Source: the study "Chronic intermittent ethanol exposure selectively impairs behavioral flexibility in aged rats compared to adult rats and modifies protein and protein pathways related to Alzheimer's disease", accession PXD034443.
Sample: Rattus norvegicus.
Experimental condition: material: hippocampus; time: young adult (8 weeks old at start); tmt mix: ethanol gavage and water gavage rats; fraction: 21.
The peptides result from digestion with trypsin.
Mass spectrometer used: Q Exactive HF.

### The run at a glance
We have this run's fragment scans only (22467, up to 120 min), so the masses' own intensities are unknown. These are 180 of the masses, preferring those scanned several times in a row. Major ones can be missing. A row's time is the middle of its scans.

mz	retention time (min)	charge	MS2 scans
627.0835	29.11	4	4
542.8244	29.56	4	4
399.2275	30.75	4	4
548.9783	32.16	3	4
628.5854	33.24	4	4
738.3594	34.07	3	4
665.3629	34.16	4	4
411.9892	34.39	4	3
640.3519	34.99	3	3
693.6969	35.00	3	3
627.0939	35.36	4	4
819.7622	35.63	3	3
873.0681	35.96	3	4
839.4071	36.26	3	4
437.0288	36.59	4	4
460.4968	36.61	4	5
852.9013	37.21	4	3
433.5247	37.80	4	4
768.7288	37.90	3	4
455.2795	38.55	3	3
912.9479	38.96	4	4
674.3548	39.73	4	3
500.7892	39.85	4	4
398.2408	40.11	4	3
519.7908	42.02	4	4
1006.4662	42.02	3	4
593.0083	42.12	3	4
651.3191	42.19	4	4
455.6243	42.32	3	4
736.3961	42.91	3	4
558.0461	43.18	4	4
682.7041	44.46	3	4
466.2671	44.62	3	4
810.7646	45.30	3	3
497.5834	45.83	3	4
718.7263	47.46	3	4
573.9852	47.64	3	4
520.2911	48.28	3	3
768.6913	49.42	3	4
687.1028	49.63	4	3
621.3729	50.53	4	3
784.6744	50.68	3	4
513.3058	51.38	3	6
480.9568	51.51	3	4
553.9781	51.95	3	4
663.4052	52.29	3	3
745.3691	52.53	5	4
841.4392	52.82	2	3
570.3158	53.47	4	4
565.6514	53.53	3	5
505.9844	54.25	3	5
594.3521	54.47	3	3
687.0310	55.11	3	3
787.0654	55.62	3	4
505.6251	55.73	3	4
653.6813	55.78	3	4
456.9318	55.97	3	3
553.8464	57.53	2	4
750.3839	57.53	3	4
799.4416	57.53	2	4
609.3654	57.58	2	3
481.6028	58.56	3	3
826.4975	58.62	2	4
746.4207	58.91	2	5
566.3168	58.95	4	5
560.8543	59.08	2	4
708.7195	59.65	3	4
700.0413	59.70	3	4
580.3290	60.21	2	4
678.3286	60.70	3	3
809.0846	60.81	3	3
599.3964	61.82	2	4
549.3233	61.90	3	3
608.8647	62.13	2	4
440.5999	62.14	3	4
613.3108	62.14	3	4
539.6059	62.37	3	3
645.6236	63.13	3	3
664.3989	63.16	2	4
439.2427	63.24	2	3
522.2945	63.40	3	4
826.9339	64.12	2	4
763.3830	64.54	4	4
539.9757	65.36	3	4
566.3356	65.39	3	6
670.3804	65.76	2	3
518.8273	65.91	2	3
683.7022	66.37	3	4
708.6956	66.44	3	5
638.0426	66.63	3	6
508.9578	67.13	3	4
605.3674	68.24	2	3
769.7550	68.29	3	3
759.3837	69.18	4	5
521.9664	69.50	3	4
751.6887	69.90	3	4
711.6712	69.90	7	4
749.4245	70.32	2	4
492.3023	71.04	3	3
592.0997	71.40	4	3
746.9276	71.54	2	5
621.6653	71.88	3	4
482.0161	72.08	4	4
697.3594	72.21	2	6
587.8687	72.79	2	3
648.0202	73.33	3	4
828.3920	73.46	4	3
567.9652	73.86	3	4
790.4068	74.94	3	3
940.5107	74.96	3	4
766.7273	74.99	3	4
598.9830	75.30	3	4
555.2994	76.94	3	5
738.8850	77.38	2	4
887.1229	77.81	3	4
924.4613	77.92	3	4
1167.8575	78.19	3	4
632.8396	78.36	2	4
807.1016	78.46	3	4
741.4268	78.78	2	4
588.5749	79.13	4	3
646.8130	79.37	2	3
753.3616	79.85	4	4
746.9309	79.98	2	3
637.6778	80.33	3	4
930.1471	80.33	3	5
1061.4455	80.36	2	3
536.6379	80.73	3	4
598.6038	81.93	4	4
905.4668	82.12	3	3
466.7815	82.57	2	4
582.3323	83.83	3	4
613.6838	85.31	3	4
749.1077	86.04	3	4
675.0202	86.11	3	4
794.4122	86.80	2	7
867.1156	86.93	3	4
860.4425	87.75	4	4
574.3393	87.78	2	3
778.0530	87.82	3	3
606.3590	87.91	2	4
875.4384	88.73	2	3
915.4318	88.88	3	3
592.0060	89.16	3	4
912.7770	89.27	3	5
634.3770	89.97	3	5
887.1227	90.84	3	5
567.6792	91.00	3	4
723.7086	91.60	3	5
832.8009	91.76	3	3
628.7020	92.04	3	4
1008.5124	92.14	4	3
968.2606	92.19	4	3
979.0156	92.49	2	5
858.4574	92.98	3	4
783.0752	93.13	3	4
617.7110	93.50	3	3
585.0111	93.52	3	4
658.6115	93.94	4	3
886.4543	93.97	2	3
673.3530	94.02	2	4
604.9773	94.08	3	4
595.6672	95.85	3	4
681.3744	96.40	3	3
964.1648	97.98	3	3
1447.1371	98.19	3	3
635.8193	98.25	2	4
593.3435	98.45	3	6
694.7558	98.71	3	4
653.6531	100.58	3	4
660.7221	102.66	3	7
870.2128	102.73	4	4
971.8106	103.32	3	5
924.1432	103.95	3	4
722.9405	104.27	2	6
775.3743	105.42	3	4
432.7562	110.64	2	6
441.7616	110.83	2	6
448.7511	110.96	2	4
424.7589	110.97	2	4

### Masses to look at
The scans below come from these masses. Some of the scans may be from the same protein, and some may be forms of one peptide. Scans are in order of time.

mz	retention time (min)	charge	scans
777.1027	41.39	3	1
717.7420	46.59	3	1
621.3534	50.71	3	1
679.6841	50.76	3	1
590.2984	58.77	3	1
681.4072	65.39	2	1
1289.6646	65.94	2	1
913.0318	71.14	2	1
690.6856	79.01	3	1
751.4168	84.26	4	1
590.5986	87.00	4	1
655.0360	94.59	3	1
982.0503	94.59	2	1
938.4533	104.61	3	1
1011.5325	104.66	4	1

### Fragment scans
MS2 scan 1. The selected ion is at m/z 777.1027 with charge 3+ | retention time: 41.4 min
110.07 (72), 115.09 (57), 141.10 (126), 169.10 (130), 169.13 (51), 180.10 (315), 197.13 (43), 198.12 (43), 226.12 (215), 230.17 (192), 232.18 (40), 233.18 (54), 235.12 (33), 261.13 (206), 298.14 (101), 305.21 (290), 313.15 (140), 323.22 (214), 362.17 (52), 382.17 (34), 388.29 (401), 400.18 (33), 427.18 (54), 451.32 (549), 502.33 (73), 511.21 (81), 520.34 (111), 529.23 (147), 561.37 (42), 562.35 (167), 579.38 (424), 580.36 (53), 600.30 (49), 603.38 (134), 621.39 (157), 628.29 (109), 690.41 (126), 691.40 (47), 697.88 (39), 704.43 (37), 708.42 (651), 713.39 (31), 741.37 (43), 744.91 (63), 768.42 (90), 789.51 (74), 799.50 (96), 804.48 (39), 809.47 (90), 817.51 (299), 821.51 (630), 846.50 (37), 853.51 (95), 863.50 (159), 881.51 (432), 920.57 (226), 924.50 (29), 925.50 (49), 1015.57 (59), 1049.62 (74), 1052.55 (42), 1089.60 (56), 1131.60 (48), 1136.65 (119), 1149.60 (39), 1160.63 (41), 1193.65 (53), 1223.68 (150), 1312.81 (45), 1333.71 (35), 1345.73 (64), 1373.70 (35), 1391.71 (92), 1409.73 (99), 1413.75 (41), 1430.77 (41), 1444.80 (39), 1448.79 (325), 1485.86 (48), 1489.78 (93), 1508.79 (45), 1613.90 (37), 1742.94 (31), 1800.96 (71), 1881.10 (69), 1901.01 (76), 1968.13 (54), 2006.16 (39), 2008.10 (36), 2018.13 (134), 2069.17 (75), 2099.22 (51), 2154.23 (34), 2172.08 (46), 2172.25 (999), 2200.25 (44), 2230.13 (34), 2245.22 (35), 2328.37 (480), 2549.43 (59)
Candidates:
* LM[+15.9949]TSK[+304.2071]PQSSEVLEQK[+304.2071] - 0.99
Source protein: NADH:ubiquinone oxidoreductase subunit V3 (Ndufv3, G3V644)
Fragment ions: 197.13: b2-CH4SO, 198.12: internal PQ-CO, 226.12: internal PQ, 261.13: b2, 305.21: cleaved tag, 313.15: internal PQS, 362.17: b3, 400.18: internal PQSS, 451.32: y1, 502.33: internal SK[+304.2071]-H2O, 520.34: internal SK[+304.2071], 529.23: internal PQSSE, 561.37: y2-H2O, 562.35: y2-NH3, 579.38: y2, 603.38: internal TSK[+304.2071]-H2O, 621.39: internal TSK[+304.2071], 628.29: internal PQSSEV, 690.41: y3-H2O, 691.40: y3-NH3, 708.42: y3, 768.42: internal M[+15.9949]TSK[+304.2071], 804.48: y4-NH3, 817.51: b5-CH4SO, 821.51: y4, 853.51: a5, 863.50: b5-H2O, 881.51: b5, 920.57: y5, 1049.62: y6, 1089.60: b7-NH3, 1136.65: y7, 1193.65: b8, 1223.68: y8, 1345.73: b10-CH4SO, 1391.71: b10-H2O, 1409.73: b10, 1430.77: y10-H2O, 1444.80: b11-CH4SO, 1448.79: y10, 1508.79: b11, 1881.10: y11, 1968.13: y12, 2069.17: y13

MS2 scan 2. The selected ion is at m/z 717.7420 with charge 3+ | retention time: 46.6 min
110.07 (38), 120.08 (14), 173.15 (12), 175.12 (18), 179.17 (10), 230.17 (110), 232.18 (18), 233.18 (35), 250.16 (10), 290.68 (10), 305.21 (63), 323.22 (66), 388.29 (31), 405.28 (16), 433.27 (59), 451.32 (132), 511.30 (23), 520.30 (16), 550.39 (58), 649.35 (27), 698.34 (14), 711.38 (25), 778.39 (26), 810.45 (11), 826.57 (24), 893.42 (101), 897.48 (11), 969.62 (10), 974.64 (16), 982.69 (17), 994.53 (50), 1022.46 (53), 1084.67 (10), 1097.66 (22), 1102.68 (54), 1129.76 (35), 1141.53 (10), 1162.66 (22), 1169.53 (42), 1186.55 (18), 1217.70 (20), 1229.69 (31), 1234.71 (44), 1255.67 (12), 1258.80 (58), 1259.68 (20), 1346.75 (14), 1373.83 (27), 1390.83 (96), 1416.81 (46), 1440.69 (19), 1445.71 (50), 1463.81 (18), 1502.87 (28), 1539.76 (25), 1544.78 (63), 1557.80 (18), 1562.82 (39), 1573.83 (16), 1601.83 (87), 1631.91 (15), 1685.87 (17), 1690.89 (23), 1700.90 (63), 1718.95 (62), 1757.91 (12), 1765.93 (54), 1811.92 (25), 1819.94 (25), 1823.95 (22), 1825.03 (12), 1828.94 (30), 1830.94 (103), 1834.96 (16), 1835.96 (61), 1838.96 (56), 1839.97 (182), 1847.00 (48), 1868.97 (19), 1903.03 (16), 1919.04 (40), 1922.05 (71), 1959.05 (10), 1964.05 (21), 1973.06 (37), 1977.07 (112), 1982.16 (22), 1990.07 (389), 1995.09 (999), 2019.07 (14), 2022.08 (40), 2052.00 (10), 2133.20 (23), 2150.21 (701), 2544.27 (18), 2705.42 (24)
Candidates:
* [+304.2071]-QSEEDEFK[+304.2071]VK[+304.2071] - 0.99
Source protein: Paralemmin A kinase anchor protein (Pakap, A0A8I6A5A3)
Fragment ions: 120.08: immonium F, 305.21: cleaved tag, 405.28: a1, 433.27: b1, 451.32: y1, 520.30: b2, 550.39: y2, 649.35: b3, 778.39: b4, 893.42: b5, 982.69: y3, 1022.46: b6, 1129.76: y4, 1141.53: a7, 1169.53: b7, 1258.80: y5, 1373.83: y6, 1502.87: y7, 1573.83: a8, 1601.83: b8, 1631.91: y8, 1700.90: b9, 1718.95: y9

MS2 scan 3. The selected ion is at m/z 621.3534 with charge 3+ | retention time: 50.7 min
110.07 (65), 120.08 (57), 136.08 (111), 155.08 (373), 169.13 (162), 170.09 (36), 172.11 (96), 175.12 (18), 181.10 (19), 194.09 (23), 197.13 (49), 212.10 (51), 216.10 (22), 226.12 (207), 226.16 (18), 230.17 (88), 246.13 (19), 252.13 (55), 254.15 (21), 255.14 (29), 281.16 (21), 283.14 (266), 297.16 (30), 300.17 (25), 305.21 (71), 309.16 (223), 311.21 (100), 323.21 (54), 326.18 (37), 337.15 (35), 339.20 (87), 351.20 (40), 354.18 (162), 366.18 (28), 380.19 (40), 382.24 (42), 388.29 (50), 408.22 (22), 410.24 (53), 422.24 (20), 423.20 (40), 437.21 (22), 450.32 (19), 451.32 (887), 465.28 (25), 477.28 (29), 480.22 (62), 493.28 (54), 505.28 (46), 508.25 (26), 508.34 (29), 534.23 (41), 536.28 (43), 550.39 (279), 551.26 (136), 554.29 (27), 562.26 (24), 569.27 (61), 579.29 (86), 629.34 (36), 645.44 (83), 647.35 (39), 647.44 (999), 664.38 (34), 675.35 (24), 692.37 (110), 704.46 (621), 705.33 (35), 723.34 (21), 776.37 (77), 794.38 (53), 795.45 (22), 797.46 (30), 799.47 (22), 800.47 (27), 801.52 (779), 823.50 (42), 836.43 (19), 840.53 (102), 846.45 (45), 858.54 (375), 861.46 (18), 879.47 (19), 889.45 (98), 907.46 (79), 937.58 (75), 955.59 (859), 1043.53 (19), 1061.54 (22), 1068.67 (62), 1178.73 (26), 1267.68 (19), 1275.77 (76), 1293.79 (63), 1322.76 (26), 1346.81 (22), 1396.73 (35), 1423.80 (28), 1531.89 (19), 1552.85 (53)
Candidates:
* GGTPGQAPGALPGPGPVK[+304.2071] - 0.99
Source protein: Dynactin subunit 1 (Dctn1, P28023)
Fragment ions: 155.08: internal PG, 169.13: internal PV-CO, 197.13: internal PV, 212.10: internal GPG, 216.10: b3, 226.12: internal APG, 252.13: internal PGP, 254.15: internal GPV, 283.14: internal PGQ, 297.16: internal QAP, 305.21: cleaved tag, 309.16: internal PGPG, 339.20: internal PGAL, 351.20: internal PGPV, 354.18: internal PGQA, 451.32: y1, 480.22: b6-H2O, 493.28: internal PGALPG, 505.28: internal PGPGPV, 508.25: internal PGQAPG, 550.39: y2, 551.26: b7-H2O, 569.27: b7, 647.44: y3, 704.46: y4, 705.33: b9-H2O, 723.34: b9, 776.37: b10-H2O, 794.38: b10, 801.52: y5, 858.54: y6, 879.47: a11, 889.45: b11-H2O, 907.46: b11, 955.59: y7, 1043.53: b13-H2O, 1061.54: b13, 1068.67: y8, 1293.79: y11

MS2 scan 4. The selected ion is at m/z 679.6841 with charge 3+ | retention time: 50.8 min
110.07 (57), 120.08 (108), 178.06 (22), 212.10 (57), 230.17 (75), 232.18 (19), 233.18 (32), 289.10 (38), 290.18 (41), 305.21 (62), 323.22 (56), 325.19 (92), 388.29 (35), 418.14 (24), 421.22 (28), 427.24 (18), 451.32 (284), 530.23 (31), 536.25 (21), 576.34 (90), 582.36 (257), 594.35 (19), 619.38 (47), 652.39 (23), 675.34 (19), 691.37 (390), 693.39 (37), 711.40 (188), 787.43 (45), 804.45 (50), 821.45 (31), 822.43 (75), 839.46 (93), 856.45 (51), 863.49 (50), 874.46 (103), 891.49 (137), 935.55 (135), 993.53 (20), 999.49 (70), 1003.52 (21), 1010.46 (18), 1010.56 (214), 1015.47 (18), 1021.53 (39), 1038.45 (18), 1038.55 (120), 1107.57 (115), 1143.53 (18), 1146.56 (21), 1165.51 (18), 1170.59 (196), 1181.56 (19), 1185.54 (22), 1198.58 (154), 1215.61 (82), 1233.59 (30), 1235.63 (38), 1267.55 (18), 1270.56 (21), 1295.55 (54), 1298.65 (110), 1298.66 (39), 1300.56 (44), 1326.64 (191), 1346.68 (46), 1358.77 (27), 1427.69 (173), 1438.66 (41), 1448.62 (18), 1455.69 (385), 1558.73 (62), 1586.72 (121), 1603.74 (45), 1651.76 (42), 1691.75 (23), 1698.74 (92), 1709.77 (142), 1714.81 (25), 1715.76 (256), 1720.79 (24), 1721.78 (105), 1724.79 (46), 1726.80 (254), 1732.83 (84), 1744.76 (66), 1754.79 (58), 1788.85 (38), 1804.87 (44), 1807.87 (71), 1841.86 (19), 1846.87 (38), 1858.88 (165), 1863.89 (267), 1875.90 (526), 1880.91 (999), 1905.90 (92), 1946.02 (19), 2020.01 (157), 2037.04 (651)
Candidates:
* [+304.2071]-RDDLSFC[+57.0215]QEMK[+304.2071] - 0.99
Source protein: Neurofibromin (Nf1, P97526)
Fragment ions: 120.08: immonium F, 305.21: cleaved tag, 418.14: internal C[+57.0215]QE, 451.32: y1, 576.34: b2, 582.36: y2, 691.37: b3, 693.39: y3-H2O, 711.40: y3, 787.43: b4-NH3, 804.45: b4, 821.45: y4-H2O, 822.43: y4-NH3, 839.46: y4, 863.49: a5, 874.46: b5-NH3, 891.49: b5, 999.49: y5, 1010.56: a6, 1021.53: b6-NH3, 1038.55: b6, 1146.56: y6, 1170.59: a7, 1181.56: b7-NH3, 1198.58: b7, 1233.59: y7, 1298.65: a8, 1326.64: b8, 1346.68: y8, 1427.69: a9, 1438.66: b9-NH3, 1455.69: b9, 1558.73: y10-H2O, 1586.72: b10, 2037.04: prec

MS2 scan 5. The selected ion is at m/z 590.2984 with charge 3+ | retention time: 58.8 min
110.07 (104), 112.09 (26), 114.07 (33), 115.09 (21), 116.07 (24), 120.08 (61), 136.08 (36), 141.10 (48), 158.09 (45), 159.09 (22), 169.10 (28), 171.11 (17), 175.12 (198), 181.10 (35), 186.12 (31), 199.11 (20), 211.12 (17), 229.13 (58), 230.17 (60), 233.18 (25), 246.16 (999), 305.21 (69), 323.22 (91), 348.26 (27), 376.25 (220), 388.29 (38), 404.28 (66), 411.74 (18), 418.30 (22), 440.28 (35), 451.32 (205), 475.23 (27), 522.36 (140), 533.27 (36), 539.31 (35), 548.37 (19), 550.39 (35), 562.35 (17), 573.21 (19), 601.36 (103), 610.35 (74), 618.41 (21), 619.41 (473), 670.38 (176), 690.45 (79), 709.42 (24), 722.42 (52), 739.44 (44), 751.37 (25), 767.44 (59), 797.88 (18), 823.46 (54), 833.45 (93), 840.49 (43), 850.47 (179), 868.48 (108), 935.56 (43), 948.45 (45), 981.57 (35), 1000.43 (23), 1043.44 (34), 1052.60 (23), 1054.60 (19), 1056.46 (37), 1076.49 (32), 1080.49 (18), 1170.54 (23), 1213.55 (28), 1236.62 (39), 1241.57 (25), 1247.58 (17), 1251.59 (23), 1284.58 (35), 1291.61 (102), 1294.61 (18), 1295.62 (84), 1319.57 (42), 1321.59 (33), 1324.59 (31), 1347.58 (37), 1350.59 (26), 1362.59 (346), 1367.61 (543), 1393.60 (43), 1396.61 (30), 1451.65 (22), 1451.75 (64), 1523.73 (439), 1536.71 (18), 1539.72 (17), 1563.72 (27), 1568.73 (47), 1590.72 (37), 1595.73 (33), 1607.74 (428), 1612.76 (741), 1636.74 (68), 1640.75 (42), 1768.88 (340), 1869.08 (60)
Candidates:
* [+304.2071]-YAAVTQFEATDAR + a sodium ion in place of a proton (+21.982 Da) (site open) - 0.90
Source protein: Aminopeptidase (Npepps, F1M9V7)
Fragment ions: 112.09: immonium R-NH3, 120.08: immonium F, 136.08: immonium Y, 158.09: y1-NH3, 175.12: y1, 181.10: y3(2+), 229.13: y2-NH3, 246.16: y2, 305.21: cleaved tag, 440.28: a1, 533.27: y5, 539.31: b2, 610.35: b3, 709.42: b4, 1043.44: y9-NH3, 1213.55: y11-NH3, 1236.62: b8, 1284.58: y12-NH3, 1523.73: b11, 1768.88: prec

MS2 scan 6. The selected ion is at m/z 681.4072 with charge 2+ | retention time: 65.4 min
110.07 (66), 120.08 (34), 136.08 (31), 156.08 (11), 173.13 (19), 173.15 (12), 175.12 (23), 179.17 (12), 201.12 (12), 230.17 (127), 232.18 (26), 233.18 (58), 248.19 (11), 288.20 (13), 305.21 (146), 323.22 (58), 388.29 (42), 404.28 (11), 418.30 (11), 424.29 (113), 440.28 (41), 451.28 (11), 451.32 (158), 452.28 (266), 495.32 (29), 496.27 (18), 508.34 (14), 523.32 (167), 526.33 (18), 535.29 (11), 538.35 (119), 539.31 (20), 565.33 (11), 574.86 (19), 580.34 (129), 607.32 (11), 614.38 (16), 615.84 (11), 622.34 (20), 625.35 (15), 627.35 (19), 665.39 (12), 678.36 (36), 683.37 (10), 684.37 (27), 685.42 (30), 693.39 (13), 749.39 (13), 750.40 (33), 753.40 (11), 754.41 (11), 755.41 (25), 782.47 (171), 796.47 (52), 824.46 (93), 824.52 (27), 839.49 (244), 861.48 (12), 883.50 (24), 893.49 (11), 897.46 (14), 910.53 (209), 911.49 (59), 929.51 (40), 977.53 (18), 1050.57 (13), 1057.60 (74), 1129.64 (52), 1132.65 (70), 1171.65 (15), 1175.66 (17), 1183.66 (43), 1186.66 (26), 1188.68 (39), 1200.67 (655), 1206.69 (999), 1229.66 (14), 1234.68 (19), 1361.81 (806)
Candidates:
* [+304.2071]-FAGPFSK[+304.2071] - 0.99
Source protein: Neurofibromin (Nf1, P97526)
Fragment ions: 120.08: immonium F, 305.21: cleaved tag, 424.29: a1, 451.32: y1, 452.28: b1, 495.32: a2, 523.32: b2, 538.35: y2, 580.34: b3, 685.42: y3, 782.47: y4, 796.47: a5, 824.46: b5, 839.49: y5, 883.50: a6, 893.49: b6-H2O, 910.53: y6, 911.49: b6, 1361.81: prec

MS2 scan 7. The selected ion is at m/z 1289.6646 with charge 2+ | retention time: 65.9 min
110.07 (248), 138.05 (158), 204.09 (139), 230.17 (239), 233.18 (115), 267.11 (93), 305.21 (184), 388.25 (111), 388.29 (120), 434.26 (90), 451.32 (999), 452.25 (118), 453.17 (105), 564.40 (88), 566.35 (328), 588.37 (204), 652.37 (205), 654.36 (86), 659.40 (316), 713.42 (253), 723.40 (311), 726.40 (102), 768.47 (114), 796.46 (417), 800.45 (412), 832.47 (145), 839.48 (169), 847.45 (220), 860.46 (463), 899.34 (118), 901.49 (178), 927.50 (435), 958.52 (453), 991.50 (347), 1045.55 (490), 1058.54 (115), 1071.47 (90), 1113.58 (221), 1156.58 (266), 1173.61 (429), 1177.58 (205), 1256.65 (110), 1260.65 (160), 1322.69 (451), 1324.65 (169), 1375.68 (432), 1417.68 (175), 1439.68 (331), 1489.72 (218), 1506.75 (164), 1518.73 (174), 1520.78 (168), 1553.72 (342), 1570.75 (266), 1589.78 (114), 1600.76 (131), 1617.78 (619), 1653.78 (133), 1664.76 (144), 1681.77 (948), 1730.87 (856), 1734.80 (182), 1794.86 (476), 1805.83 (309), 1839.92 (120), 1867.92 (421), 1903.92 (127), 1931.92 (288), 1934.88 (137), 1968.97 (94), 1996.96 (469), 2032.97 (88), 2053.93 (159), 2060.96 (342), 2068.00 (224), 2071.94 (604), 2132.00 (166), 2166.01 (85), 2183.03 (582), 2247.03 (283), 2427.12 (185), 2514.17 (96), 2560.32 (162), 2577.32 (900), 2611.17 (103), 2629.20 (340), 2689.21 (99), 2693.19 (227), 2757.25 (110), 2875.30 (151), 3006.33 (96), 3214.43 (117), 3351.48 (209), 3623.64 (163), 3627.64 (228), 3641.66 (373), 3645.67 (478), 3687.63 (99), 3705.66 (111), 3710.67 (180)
Candidates:
* [+304.2071]-ESPAGTPNPTPPSSPSVGGVPWR - 0.60
Source protein: BR serine/threonine kinase 2 (Brsk2, A0A8I6ABA6), if the peptide is right
Fragment ions: 305.21: cleaved tag, 434.26: b1, 847.45: b6, 1058.54: b8, 1256.65: b10, 1322.69: y13, 1520.78: y15

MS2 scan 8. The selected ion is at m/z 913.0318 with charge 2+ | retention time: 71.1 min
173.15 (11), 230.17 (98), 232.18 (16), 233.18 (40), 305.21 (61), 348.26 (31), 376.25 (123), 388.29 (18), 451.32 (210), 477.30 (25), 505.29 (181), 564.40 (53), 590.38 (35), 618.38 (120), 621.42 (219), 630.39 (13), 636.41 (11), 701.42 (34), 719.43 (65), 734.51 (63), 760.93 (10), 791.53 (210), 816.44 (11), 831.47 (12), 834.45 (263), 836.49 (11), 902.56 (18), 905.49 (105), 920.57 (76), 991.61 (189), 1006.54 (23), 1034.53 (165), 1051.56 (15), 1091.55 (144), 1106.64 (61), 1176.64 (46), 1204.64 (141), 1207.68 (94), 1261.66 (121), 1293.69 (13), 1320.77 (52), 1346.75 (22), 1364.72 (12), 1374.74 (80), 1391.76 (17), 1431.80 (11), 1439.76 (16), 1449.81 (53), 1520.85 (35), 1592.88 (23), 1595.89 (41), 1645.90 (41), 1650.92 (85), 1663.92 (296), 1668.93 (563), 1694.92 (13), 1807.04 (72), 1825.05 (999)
Candidates:
* [+304.2071]-AEITDAEGLGLK[+304.2071] - 0.99
Source protein: Dynactin subunit 1 (Dctn1, P28023)
Fragment ions: 305.21: cleaved tag, 348.26: a1, 376.25: b1, 451.32: y1, 477.30: a2, 505.29: b2, 564.40: y2, 590.38: a3, 618.38: b3, 621.42: y3, 701.42: b4-H2O, 719.43: b4, 734.51: y4, 791.53: y5, 816.44: b5-H2O, 834.45: b5, 902.56: y6-H2O, 905.49: b6, 920.57: y6, 991.61: y7, 1006.54: a7, 1034.53: b7, 1091.55: b8, 1106.64: y8, 1176.64: a9, 1204.64: b9, 1207.68: y9, 1261.66: b10, 1320.77: y10, 1346.75: a11, 1374.74: b11, 1431.80: y11-H2O, 1449.81: y11, 1825.05: prec

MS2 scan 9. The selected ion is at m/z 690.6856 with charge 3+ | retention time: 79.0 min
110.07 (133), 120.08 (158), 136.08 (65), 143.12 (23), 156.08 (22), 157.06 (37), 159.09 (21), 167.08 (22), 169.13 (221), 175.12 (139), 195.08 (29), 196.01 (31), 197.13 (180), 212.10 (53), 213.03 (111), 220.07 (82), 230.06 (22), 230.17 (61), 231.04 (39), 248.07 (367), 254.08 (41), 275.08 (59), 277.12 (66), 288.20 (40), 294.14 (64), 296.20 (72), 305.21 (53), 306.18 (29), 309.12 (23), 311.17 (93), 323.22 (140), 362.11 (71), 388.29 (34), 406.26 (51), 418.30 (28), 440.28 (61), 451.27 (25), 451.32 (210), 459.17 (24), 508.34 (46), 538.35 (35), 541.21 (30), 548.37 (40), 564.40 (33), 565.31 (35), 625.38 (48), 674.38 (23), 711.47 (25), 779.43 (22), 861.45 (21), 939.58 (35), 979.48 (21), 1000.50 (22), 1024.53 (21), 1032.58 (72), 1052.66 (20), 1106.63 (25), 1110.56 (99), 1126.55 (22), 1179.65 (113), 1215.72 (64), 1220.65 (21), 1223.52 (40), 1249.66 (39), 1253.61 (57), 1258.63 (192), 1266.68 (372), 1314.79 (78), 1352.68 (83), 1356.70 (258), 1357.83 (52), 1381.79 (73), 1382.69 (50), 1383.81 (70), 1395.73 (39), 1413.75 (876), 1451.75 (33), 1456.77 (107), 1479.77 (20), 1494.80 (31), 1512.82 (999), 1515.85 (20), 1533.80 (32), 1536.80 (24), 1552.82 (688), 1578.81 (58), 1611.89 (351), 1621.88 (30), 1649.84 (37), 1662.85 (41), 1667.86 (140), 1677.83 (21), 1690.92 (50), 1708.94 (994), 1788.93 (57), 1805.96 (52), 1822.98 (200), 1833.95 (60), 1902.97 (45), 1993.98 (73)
Candidates: unknown

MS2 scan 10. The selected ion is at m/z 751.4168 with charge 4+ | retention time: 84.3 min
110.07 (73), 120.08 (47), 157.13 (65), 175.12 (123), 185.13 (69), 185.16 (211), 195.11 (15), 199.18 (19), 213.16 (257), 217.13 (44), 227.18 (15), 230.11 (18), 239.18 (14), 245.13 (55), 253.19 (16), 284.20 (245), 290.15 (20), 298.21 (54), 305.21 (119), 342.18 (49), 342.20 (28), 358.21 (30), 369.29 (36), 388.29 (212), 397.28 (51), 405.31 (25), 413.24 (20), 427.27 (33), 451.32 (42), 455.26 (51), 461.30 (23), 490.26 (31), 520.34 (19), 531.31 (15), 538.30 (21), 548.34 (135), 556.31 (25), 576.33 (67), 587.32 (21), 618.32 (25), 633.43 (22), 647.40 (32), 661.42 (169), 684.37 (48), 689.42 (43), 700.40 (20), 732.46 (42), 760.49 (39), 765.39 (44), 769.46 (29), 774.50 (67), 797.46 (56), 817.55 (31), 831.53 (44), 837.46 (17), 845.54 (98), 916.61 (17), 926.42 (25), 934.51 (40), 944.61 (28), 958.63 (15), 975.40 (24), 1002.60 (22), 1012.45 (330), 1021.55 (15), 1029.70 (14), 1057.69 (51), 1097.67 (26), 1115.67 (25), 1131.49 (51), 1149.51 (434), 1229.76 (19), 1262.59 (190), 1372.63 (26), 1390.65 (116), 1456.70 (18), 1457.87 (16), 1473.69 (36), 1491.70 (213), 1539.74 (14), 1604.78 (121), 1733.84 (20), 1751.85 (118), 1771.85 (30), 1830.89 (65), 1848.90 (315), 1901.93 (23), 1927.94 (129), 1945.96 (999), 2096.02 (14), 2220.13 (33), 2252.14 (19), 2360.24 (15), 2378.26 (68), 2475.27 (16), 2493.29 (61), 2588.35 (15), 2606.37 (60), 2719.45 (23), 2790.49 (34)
Candidates:
* VLALLDK[+304.2071]PPFLTQLHSC[+57.0215]FQTVDR - 0.99
Source protein: Protein kinase C alpha type (Prkca, P05696)
Fragment ions: 110.07: immonium H, 120.08: immonium F, 157.13: internal LA-CO, 175.12: y1, 185.13: internal LA, 185.16: a2, 195.11: y3(2+), 199.18: internal LL-CO, 213.16: b2, 217.13: internal PF-CO, 227.18: internal LL, 230.11: internal TQ, 245.13: internal PF, 284.20: b3, 290.15: y2, 298.21: internal LAL, 305.21: cleaved tag, 342.18: internal PPF, 358.21: internal PFL, 369.29: a4, 397.28: b4, 413.24: internal ALLD, 455.26: internal PPFL, 490.26: y4, 520.34: b7-H2O(2+), 548.34: internal DK[+304.2071], 556.31: internal PPFLT, 587.32: internal PFLTQ, 618.32: y5, 661.42: internal LDK[+304.2071], 684.37: internal PPFLTQ, 700.40: internal PFLTQL, 765.39: y6, 774.50: internal LLDK[+304.2071], 1012.45: y8, 1029.70: a7, 1057.69: b7, 1131.49: y9-H2O, 1149.51: y9, 1262.59: y10, 1372.63: y11-H2O, 1390.65: y11, 1473.69: y12-H2O, 1491.70: y12, 1604.78: y13, 1733.84: y14-H2O, 1751.85: y14, 1830.89: y15-H2O, 1848.90: y15, 1927.94: y16-H2O, 1945.96: y16, 2360.24: y17-H2O, 2378.26: y17, 2475.27: y18-H2O, 2493.29: y18, 2588.35: y19-H2O, 2606.37: y19, 2719.45: y20, 2790.49: y21

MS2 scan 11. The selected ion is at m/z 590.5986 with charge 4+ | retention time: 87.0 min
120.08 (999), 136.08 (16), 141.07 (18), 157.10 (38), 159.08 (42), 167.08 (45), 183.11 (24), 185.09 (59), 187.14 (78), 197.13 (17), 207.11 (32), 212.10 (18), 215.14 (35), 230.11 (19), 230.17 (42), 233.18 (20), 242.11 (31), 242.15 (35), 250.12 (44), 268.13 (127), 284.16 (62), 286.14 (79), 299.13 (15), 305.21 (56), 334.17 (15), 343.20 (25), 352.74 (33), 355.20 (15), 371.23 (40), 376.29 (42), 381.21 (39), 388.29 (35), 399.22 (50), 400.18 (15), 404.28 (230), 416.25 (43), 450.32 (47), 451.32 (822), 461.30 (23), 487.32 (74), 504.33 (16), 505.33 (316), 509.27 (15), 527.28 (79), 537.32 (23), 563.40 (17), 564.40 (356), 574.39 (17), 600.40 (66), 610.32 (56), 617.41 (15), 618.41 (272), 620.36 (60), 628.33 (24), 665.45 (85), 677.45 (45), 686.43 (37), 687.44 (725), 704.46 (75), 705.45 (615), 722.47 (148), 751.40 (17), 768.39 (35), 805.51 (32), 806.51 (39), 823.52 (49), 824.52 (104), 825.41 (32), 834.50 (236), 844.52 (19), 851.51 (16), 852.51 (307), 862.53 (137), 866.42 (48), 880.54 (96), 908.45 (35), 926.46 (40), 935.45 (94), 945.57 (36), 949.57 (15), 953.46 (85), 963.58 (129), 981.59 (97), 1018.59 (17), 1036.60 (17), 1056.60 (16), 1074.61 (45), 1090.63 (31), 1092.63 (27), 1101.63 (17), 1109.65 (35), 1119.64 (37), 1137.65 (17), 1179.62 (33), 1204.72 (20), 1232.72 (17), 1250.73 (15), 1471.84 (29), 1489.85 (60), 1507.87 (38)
Candidates:
* [+304.2071]-VTLSFPSTLQTGTGTLK[+304.2071] - 0.99
Source protein: Aminopeptidase (Npepps, F1M9V7)
Fragment ions: 120.08: immonium F, 141.07: internal TG-H2O, 157.10: internal PS-CO, 159.08: internal TG, 167.08: internal PS-H2O, 185.09: internal PS, 187.14: internal TL-CO, 197.13: internal TL-H2O, 212.10: internal QT-H2O, 215.14: internal TL, 230.11: internal QT, 242.15: internal LQ, 268.13: internal PST-H2O, 286.14: internal PST, 305.21: cleaved tag, 343.20: internal TLQ, 352.74: y4-H2O(2+), 376.29: a1, 399.22: internal PSTL, 404.28: b1, 451.32: y1, 487.32: b2-H2O, 505.33: b2, 527.28: internal PSTLQ, 564.40: y2, 600.40: b3-H2O, 618.41: b3, 628.33: internal PSTLQT, 665.45: y3, 677.45: a4, 687.44: b4-H2O, 704.46: y4-H2O, 705.45: b4, 722.47: y4, 805.51: y5-H2O, 823.52: y5, 824.52: a5, 834.50: b5-H2O, 852.51: b5, 862.53: y6-H2O, 880.54: y6, 949.57: b6, 963.58: y7-H2O, 981.59: y7, 1018.59: b7-H2O, 1036.60: b7, 1092.63: y8-NH3, 1109.65: y8, 1119.64: b8-H2O, 1137.65: b8, 1204.72: y9-H2O, 1232.72: b9-H2O, 1250.73: b9, 1489.85: y12-H2O, 1507.87: y12

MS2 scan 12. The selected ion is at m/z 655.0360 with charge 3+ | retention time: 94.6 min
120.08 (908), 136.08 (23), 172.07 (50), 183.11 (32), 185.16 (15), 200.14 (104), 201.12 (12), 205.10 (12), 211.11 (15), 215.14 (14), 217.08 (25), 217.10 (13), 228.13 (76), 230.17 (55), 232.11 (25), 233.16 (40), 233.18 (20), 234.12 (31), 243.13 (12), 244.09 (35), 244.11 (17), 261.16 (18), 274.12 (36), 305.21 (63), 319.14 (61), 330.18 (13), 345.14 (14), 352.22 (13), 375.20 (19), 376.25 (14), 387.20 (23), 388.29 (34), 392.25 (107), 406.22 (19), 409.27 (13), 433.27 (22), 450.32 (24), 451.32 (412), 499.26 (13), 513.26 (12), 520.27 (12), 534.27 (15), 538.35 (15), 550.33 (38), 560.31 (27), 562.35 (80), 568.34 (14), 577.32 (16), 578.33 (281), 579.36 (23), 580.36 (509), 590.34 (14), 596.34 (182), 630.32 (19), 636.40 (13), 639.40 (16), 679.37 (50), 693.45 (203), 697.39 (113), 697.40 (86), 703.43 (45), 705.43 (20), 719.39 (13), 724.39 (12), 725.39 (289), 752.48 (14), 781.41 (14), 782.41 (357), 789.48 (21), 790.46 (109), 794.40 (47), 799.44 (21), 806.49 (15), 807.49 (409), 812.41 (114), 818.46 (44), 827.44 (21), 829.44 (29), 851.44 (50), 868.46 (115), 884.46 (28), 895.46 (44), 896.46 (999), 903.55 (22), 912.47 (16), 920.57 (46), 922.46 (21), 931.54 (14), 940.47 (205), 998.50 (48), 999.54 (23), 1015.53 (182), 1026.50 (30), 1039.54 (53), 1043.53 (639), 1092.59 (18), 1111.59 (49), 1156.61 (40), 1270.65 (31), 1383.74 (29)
Candidates:
* [+304.2071]-SWFGNFINLEK[+304.2071] - 0.99
Source protein: BR serine/threonine kinase 2 (Brsk2, A0A8I6ABA6)
Fragment ions: 120.08: immonium F, 172.07: internal GN, 200.14: internal IN-CO, 205.10: internal FG, 215.14: internal LE-CO, 228.13: internal IN, 233.16: internal FI-CO, 243.13: internal LE, 261.16: internal FI, 305.21: cleaved tag, 319.14: internal FGN, 375.20: internal NFI, 392.25: b1, 451.32: y1, 550.33: a2, 560.31: b2-H2O, 562.35: y2-H2O, 578.33: b2, 580.36: y2, 693.45: y3, 697.40: a3, 725.39: b3, 782.41: b4, 789.48: y4-H2O, 790.46: y4-NH3, 807.49: y4, 868.46: a5, 896.46: b5, 903.55: y5-NH3, 920.57: y5, 1015.53: a6, 1026.50: b6-NH3, 1043.53: b6, 1156.61: b7, 1270.65: b8, 1383.74: b9

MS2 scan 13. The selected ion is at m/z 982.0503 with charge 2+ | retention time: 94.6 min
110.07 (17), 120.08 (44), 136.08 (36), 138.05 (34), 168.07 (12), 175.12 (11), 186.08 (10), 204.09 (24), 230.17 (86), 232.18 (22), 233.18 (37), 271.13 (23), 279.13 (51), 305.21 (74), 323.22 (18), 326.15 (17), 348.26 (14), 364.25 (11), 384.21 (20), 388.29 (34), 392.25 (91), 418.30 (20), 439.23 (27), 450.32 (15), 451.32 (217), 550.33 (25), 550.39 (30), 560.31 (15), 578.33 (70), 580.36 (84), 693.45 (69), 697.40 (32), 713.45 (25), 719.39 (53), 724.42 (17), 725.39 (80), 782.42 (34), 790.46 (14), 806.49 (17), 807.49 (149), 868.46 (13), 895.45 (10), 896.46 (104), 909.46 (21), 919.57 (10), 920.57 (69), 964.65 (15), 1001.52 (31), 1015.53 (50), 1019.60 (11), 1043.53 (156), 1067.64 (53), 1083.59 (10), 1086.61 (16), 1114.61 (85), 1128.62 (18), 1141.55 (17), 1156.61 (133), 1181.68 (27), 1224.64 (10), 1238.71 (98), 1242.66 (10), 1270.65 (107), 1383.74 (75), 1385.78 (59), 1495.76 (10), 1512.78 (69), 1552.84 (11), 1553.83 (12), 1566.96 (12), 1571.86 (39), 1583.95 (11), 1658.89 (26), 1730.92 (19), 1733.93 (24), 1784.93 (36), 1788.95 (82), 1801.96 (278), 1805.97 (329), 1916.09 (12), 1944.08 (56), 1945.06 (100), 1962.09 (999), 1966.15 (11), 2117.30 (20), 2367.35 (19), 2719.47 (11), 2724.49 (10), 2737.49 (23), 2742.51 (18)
The same neutral mass as scan 12, in a different charge state and at about the same time. Recurring here: that scan's b7, b8, b9, y1, y2, y3, y4 and y5.
Candidates:
* [+304.2071]-SWFGNFINLEK[+304.2071] - 0.99
Source protein: BR serine/threonine kinase 2 (Brsk2, A0A8I6ABA6)
Fragment ions: 120.08: immonium F, 305.21: cleaved tag, 364.25: a1, 392.25: b1, 451.32: y1, 550.33: a2, 560.31: b2-H2O, 578.33: b2, 580.36: y2, 693.45: y3, 697.40: a3, 725.39: b3, 782.42: b4, 790.46: y4-NH3, 807.49: y4, 868.46: a5, 896.46: b5, 920.57: y5, 1015.53: a6, 1043.53: b6, 1067.64: y6, 1128.62: a7, 1156.61: b7, 1181.68: y7, 1238.71: y8, 1242.66: a8, 1270.65: b8, 1383.74: b9, 1385.78: y9, 1495.76: b10-NH3, 1512.78: b10, 1553.83: y10-H2O, 1571.86: y10

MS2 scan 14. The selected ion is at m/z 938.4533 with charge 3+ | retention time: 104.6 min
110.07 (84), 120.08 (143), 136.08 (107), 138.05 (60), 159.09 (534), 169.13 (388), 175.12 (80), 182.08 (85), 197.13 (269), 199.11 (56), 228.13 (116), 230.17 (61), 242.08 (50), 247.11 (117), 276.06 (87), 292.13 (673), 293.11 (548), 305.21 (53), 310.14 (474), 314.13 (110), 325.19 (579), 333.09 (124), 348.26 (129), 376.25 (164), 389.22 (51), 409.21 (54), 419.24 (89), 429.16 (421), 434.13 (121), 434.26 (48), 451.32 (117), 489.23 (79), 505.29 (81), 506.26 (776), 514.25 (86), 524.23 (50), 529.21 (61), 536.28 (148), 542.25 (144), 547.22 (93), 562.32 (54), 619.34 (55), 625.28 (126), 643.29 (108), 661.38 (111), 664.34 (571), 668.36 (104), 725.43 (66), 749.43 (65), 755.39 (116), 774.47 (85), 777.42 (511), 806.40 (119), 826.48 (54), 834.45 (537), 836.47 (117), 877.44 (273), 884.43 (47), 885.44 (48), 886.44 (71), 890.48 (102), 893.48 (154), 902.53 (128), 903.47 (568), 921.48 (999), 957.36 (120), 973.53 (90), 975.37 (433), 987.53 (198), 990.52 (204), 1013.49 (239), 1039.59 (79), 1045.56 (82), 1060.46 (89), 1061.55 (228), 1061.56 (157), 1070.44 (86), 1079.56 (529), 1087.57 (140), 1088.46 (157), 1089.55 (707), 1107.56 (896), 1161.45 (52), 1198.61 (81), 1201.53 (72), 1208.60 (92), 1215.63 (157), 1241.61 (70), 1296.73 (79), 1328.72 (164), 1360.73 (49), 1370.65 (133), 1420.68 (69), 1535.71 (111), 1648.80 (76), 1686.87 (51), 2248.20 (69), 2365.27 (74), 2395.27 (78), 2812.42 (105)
Candidates:
* [+304.2071]-AC[+57.0215]QLGSWPTDDLTGC[+57.0215]DLIPVQY - 0.99
Source protein: Metabotropic glutamate receptor 5 (Grm5, P31424)
Fragment ions: 136.08: immonium Y, 159.09: immonium W, 169.13: internal PV-CO, 182.08: y1, 197.13: internal PV, 199.11: internal PT, 228.13: internal VQ, 276.06: internal C[+57.0215]D, 292.13: y2-H2O, 293.11: y2-NH3, 305.21: cleaved tag, 310.14: y2, 314.13: internal PTD, 325.19: internal PVQ, 333.09: internal GC[+57.0215]D, 348.26: a1, 376.25: b1, 409.21: y3, 429.16: internal PTDD, 434.13: internal TGC[+57.0215]D, 489.23: y4-NH3, 506.26: y4, 536.28: b2, 542.25: internal PTDDL, 619.34: y5, 643.29: internal PTDDLT, 664.34: b3, 749.43: a4, 777.42: b4, 834.45: b5, 893.48: a6, 903.47: b6-H2O, 921.48: b6, 1079.56: a7, 1089.55: b7-H2O, 1107.56: b7, 1420.68: b10, 1535.71: b11, 1648.80: b12

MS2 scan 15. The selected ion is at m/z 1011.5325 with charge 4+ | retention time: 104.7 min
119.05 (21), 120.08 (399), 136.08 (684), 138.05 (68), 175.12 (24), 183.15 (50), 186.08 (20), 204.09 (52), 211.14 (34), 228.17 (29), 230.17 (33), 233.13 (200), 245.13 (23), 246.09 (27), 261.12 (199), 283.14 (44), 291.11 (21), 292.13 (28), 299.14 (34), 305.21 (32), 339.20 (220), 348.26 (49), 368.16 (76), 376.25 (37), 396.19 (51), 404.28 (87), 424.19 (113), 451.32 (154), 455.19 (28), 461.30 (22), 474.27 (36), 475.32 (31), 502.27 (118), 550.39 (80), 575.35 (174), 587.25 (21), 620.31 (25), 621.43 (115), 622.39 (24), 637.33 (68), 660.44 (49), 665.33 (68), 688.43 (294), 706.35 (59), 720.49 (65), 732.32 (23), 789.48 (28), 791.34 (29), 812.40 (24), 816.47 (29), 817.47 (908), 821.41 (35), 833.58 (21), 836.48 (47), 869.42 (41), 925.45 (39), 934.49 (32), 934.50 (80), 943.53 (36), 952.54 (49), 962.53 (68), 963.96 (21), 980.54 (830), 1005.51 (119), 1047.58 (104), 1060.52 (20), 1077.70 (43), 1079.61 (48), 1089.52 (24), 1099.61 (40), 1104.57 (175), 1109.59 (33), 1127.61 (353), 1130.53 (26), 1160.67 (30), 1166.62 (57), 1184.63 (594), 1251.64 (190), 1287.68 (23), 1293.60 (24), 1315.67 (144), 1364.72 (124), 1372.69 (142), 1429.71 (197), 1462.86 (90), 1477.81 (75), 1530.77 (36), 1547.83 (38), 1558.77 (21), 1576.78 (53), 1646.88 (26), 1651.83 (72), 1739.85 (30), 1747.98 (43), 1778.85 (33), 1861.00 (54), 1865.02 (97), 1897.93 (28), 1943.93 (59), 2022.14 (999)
Candidates:
* [+304.2071]-VLEDEDVFLLEEC[+57.0215]ELGTPTSPGSGSPFLVAVK[+304.2071] - 0.90
Source protein: Active breakpoint cluster region-related protein (Abr, A0A0G2JZZ7)
Fragment ions: 120.08: immonium F, 305.21: cleaved tag, 404.28: b1, 451.32: y1, 550.39: y2, 621.43: y3, 720.49: y4, 833.58: y5, 1005.51: b6, 1077.70: y7, 1104.57: b7, 1251.64: b8, 1364.72: b9, 1462.86: y12, 1477.81: b10, 1747.98: y15

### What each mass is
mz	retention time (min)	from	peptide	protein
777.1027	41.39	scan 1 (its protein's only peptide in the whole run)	LM[+15.9949]TSK[+304.2071]PQSSEVLEQK[+304.2071]	Ndufv3 (rests on one peptide)
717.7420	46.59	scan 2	[+304.2071]-QSEEDEFK[+304.2071]VK[+304.2071]	Pakap
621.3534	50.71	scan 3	GGTPGQAPGALPGPGPVK[+304.2071]	Dctn1
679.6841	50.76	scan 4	[+304.2071]-RDDLSFC[+57.0215]QEMK[+304.2071]	Nf1
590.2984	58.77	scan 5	[+304.2071]-YAAVTQFEATDAR and a sodium ion in place of a proton (+21.982 Da), position not fixed by the fragments	Npepps
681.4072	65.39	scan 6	[+304.2071]-FAGPFSK[+304.2071]	Nf1
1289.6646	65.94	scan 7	[+304.2071]-ESPAGTPNPTPPSSPSVGGVPWR (uncertain)	Brsk2, if the peptide is right
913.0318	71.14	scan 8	[+304.2071]-AEITDAEGLGLK[+304.2071]	Dctn1
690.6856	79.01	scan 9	unassigned	-
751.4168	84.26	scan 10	VLALLDK[+304.2071]PPFLTQLHSC[+57.0215]FQTVDR	Prkca
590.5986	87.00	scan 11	[+304.2071]-VTLSFPSTLQTGTGTLK[+304.2071]	Npepps
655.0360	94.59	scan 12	[+304.2071]-SWFGNFINLEK[+304.2071]	Brsk2
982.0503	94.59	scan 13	[+304.2071]-SWFGNFINLEK[+304.2071]	Brsk2
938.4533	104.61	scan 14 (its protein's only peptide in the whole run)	[+304.2071]-AC[+57.0215]QLGSWPTDDLTGC[+57.0215]DLIPVQY	Grm5 (rests on one peptide)
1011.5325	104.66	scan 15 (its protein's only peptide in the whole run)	[+304.2071]-VLEDEDVFLLEEC[+57.0215]ELGTPTSPGSGSPFLVAVK[+304.2071]	Abr (rests on one peptide)

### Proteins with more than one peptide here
- Scans 3 and 8: 2 peptides of Dynactin subunit 1 (Dctn1, P28023). These scans cover residues 932-943 and 1070-1087 of its 1280 residues.
- Scans 4 and 6: 2 peptides of Neurofibromin (Nf1, P97526). These scans cover residues 1028-1038 and 2695-2701 of its 2820 residues.
- Scans 5 and 11: 2 peptides of Aminopeptidase (Npepps, F1M9V7). These scans cover residues 130-146 and 174-186 of its 920 residues.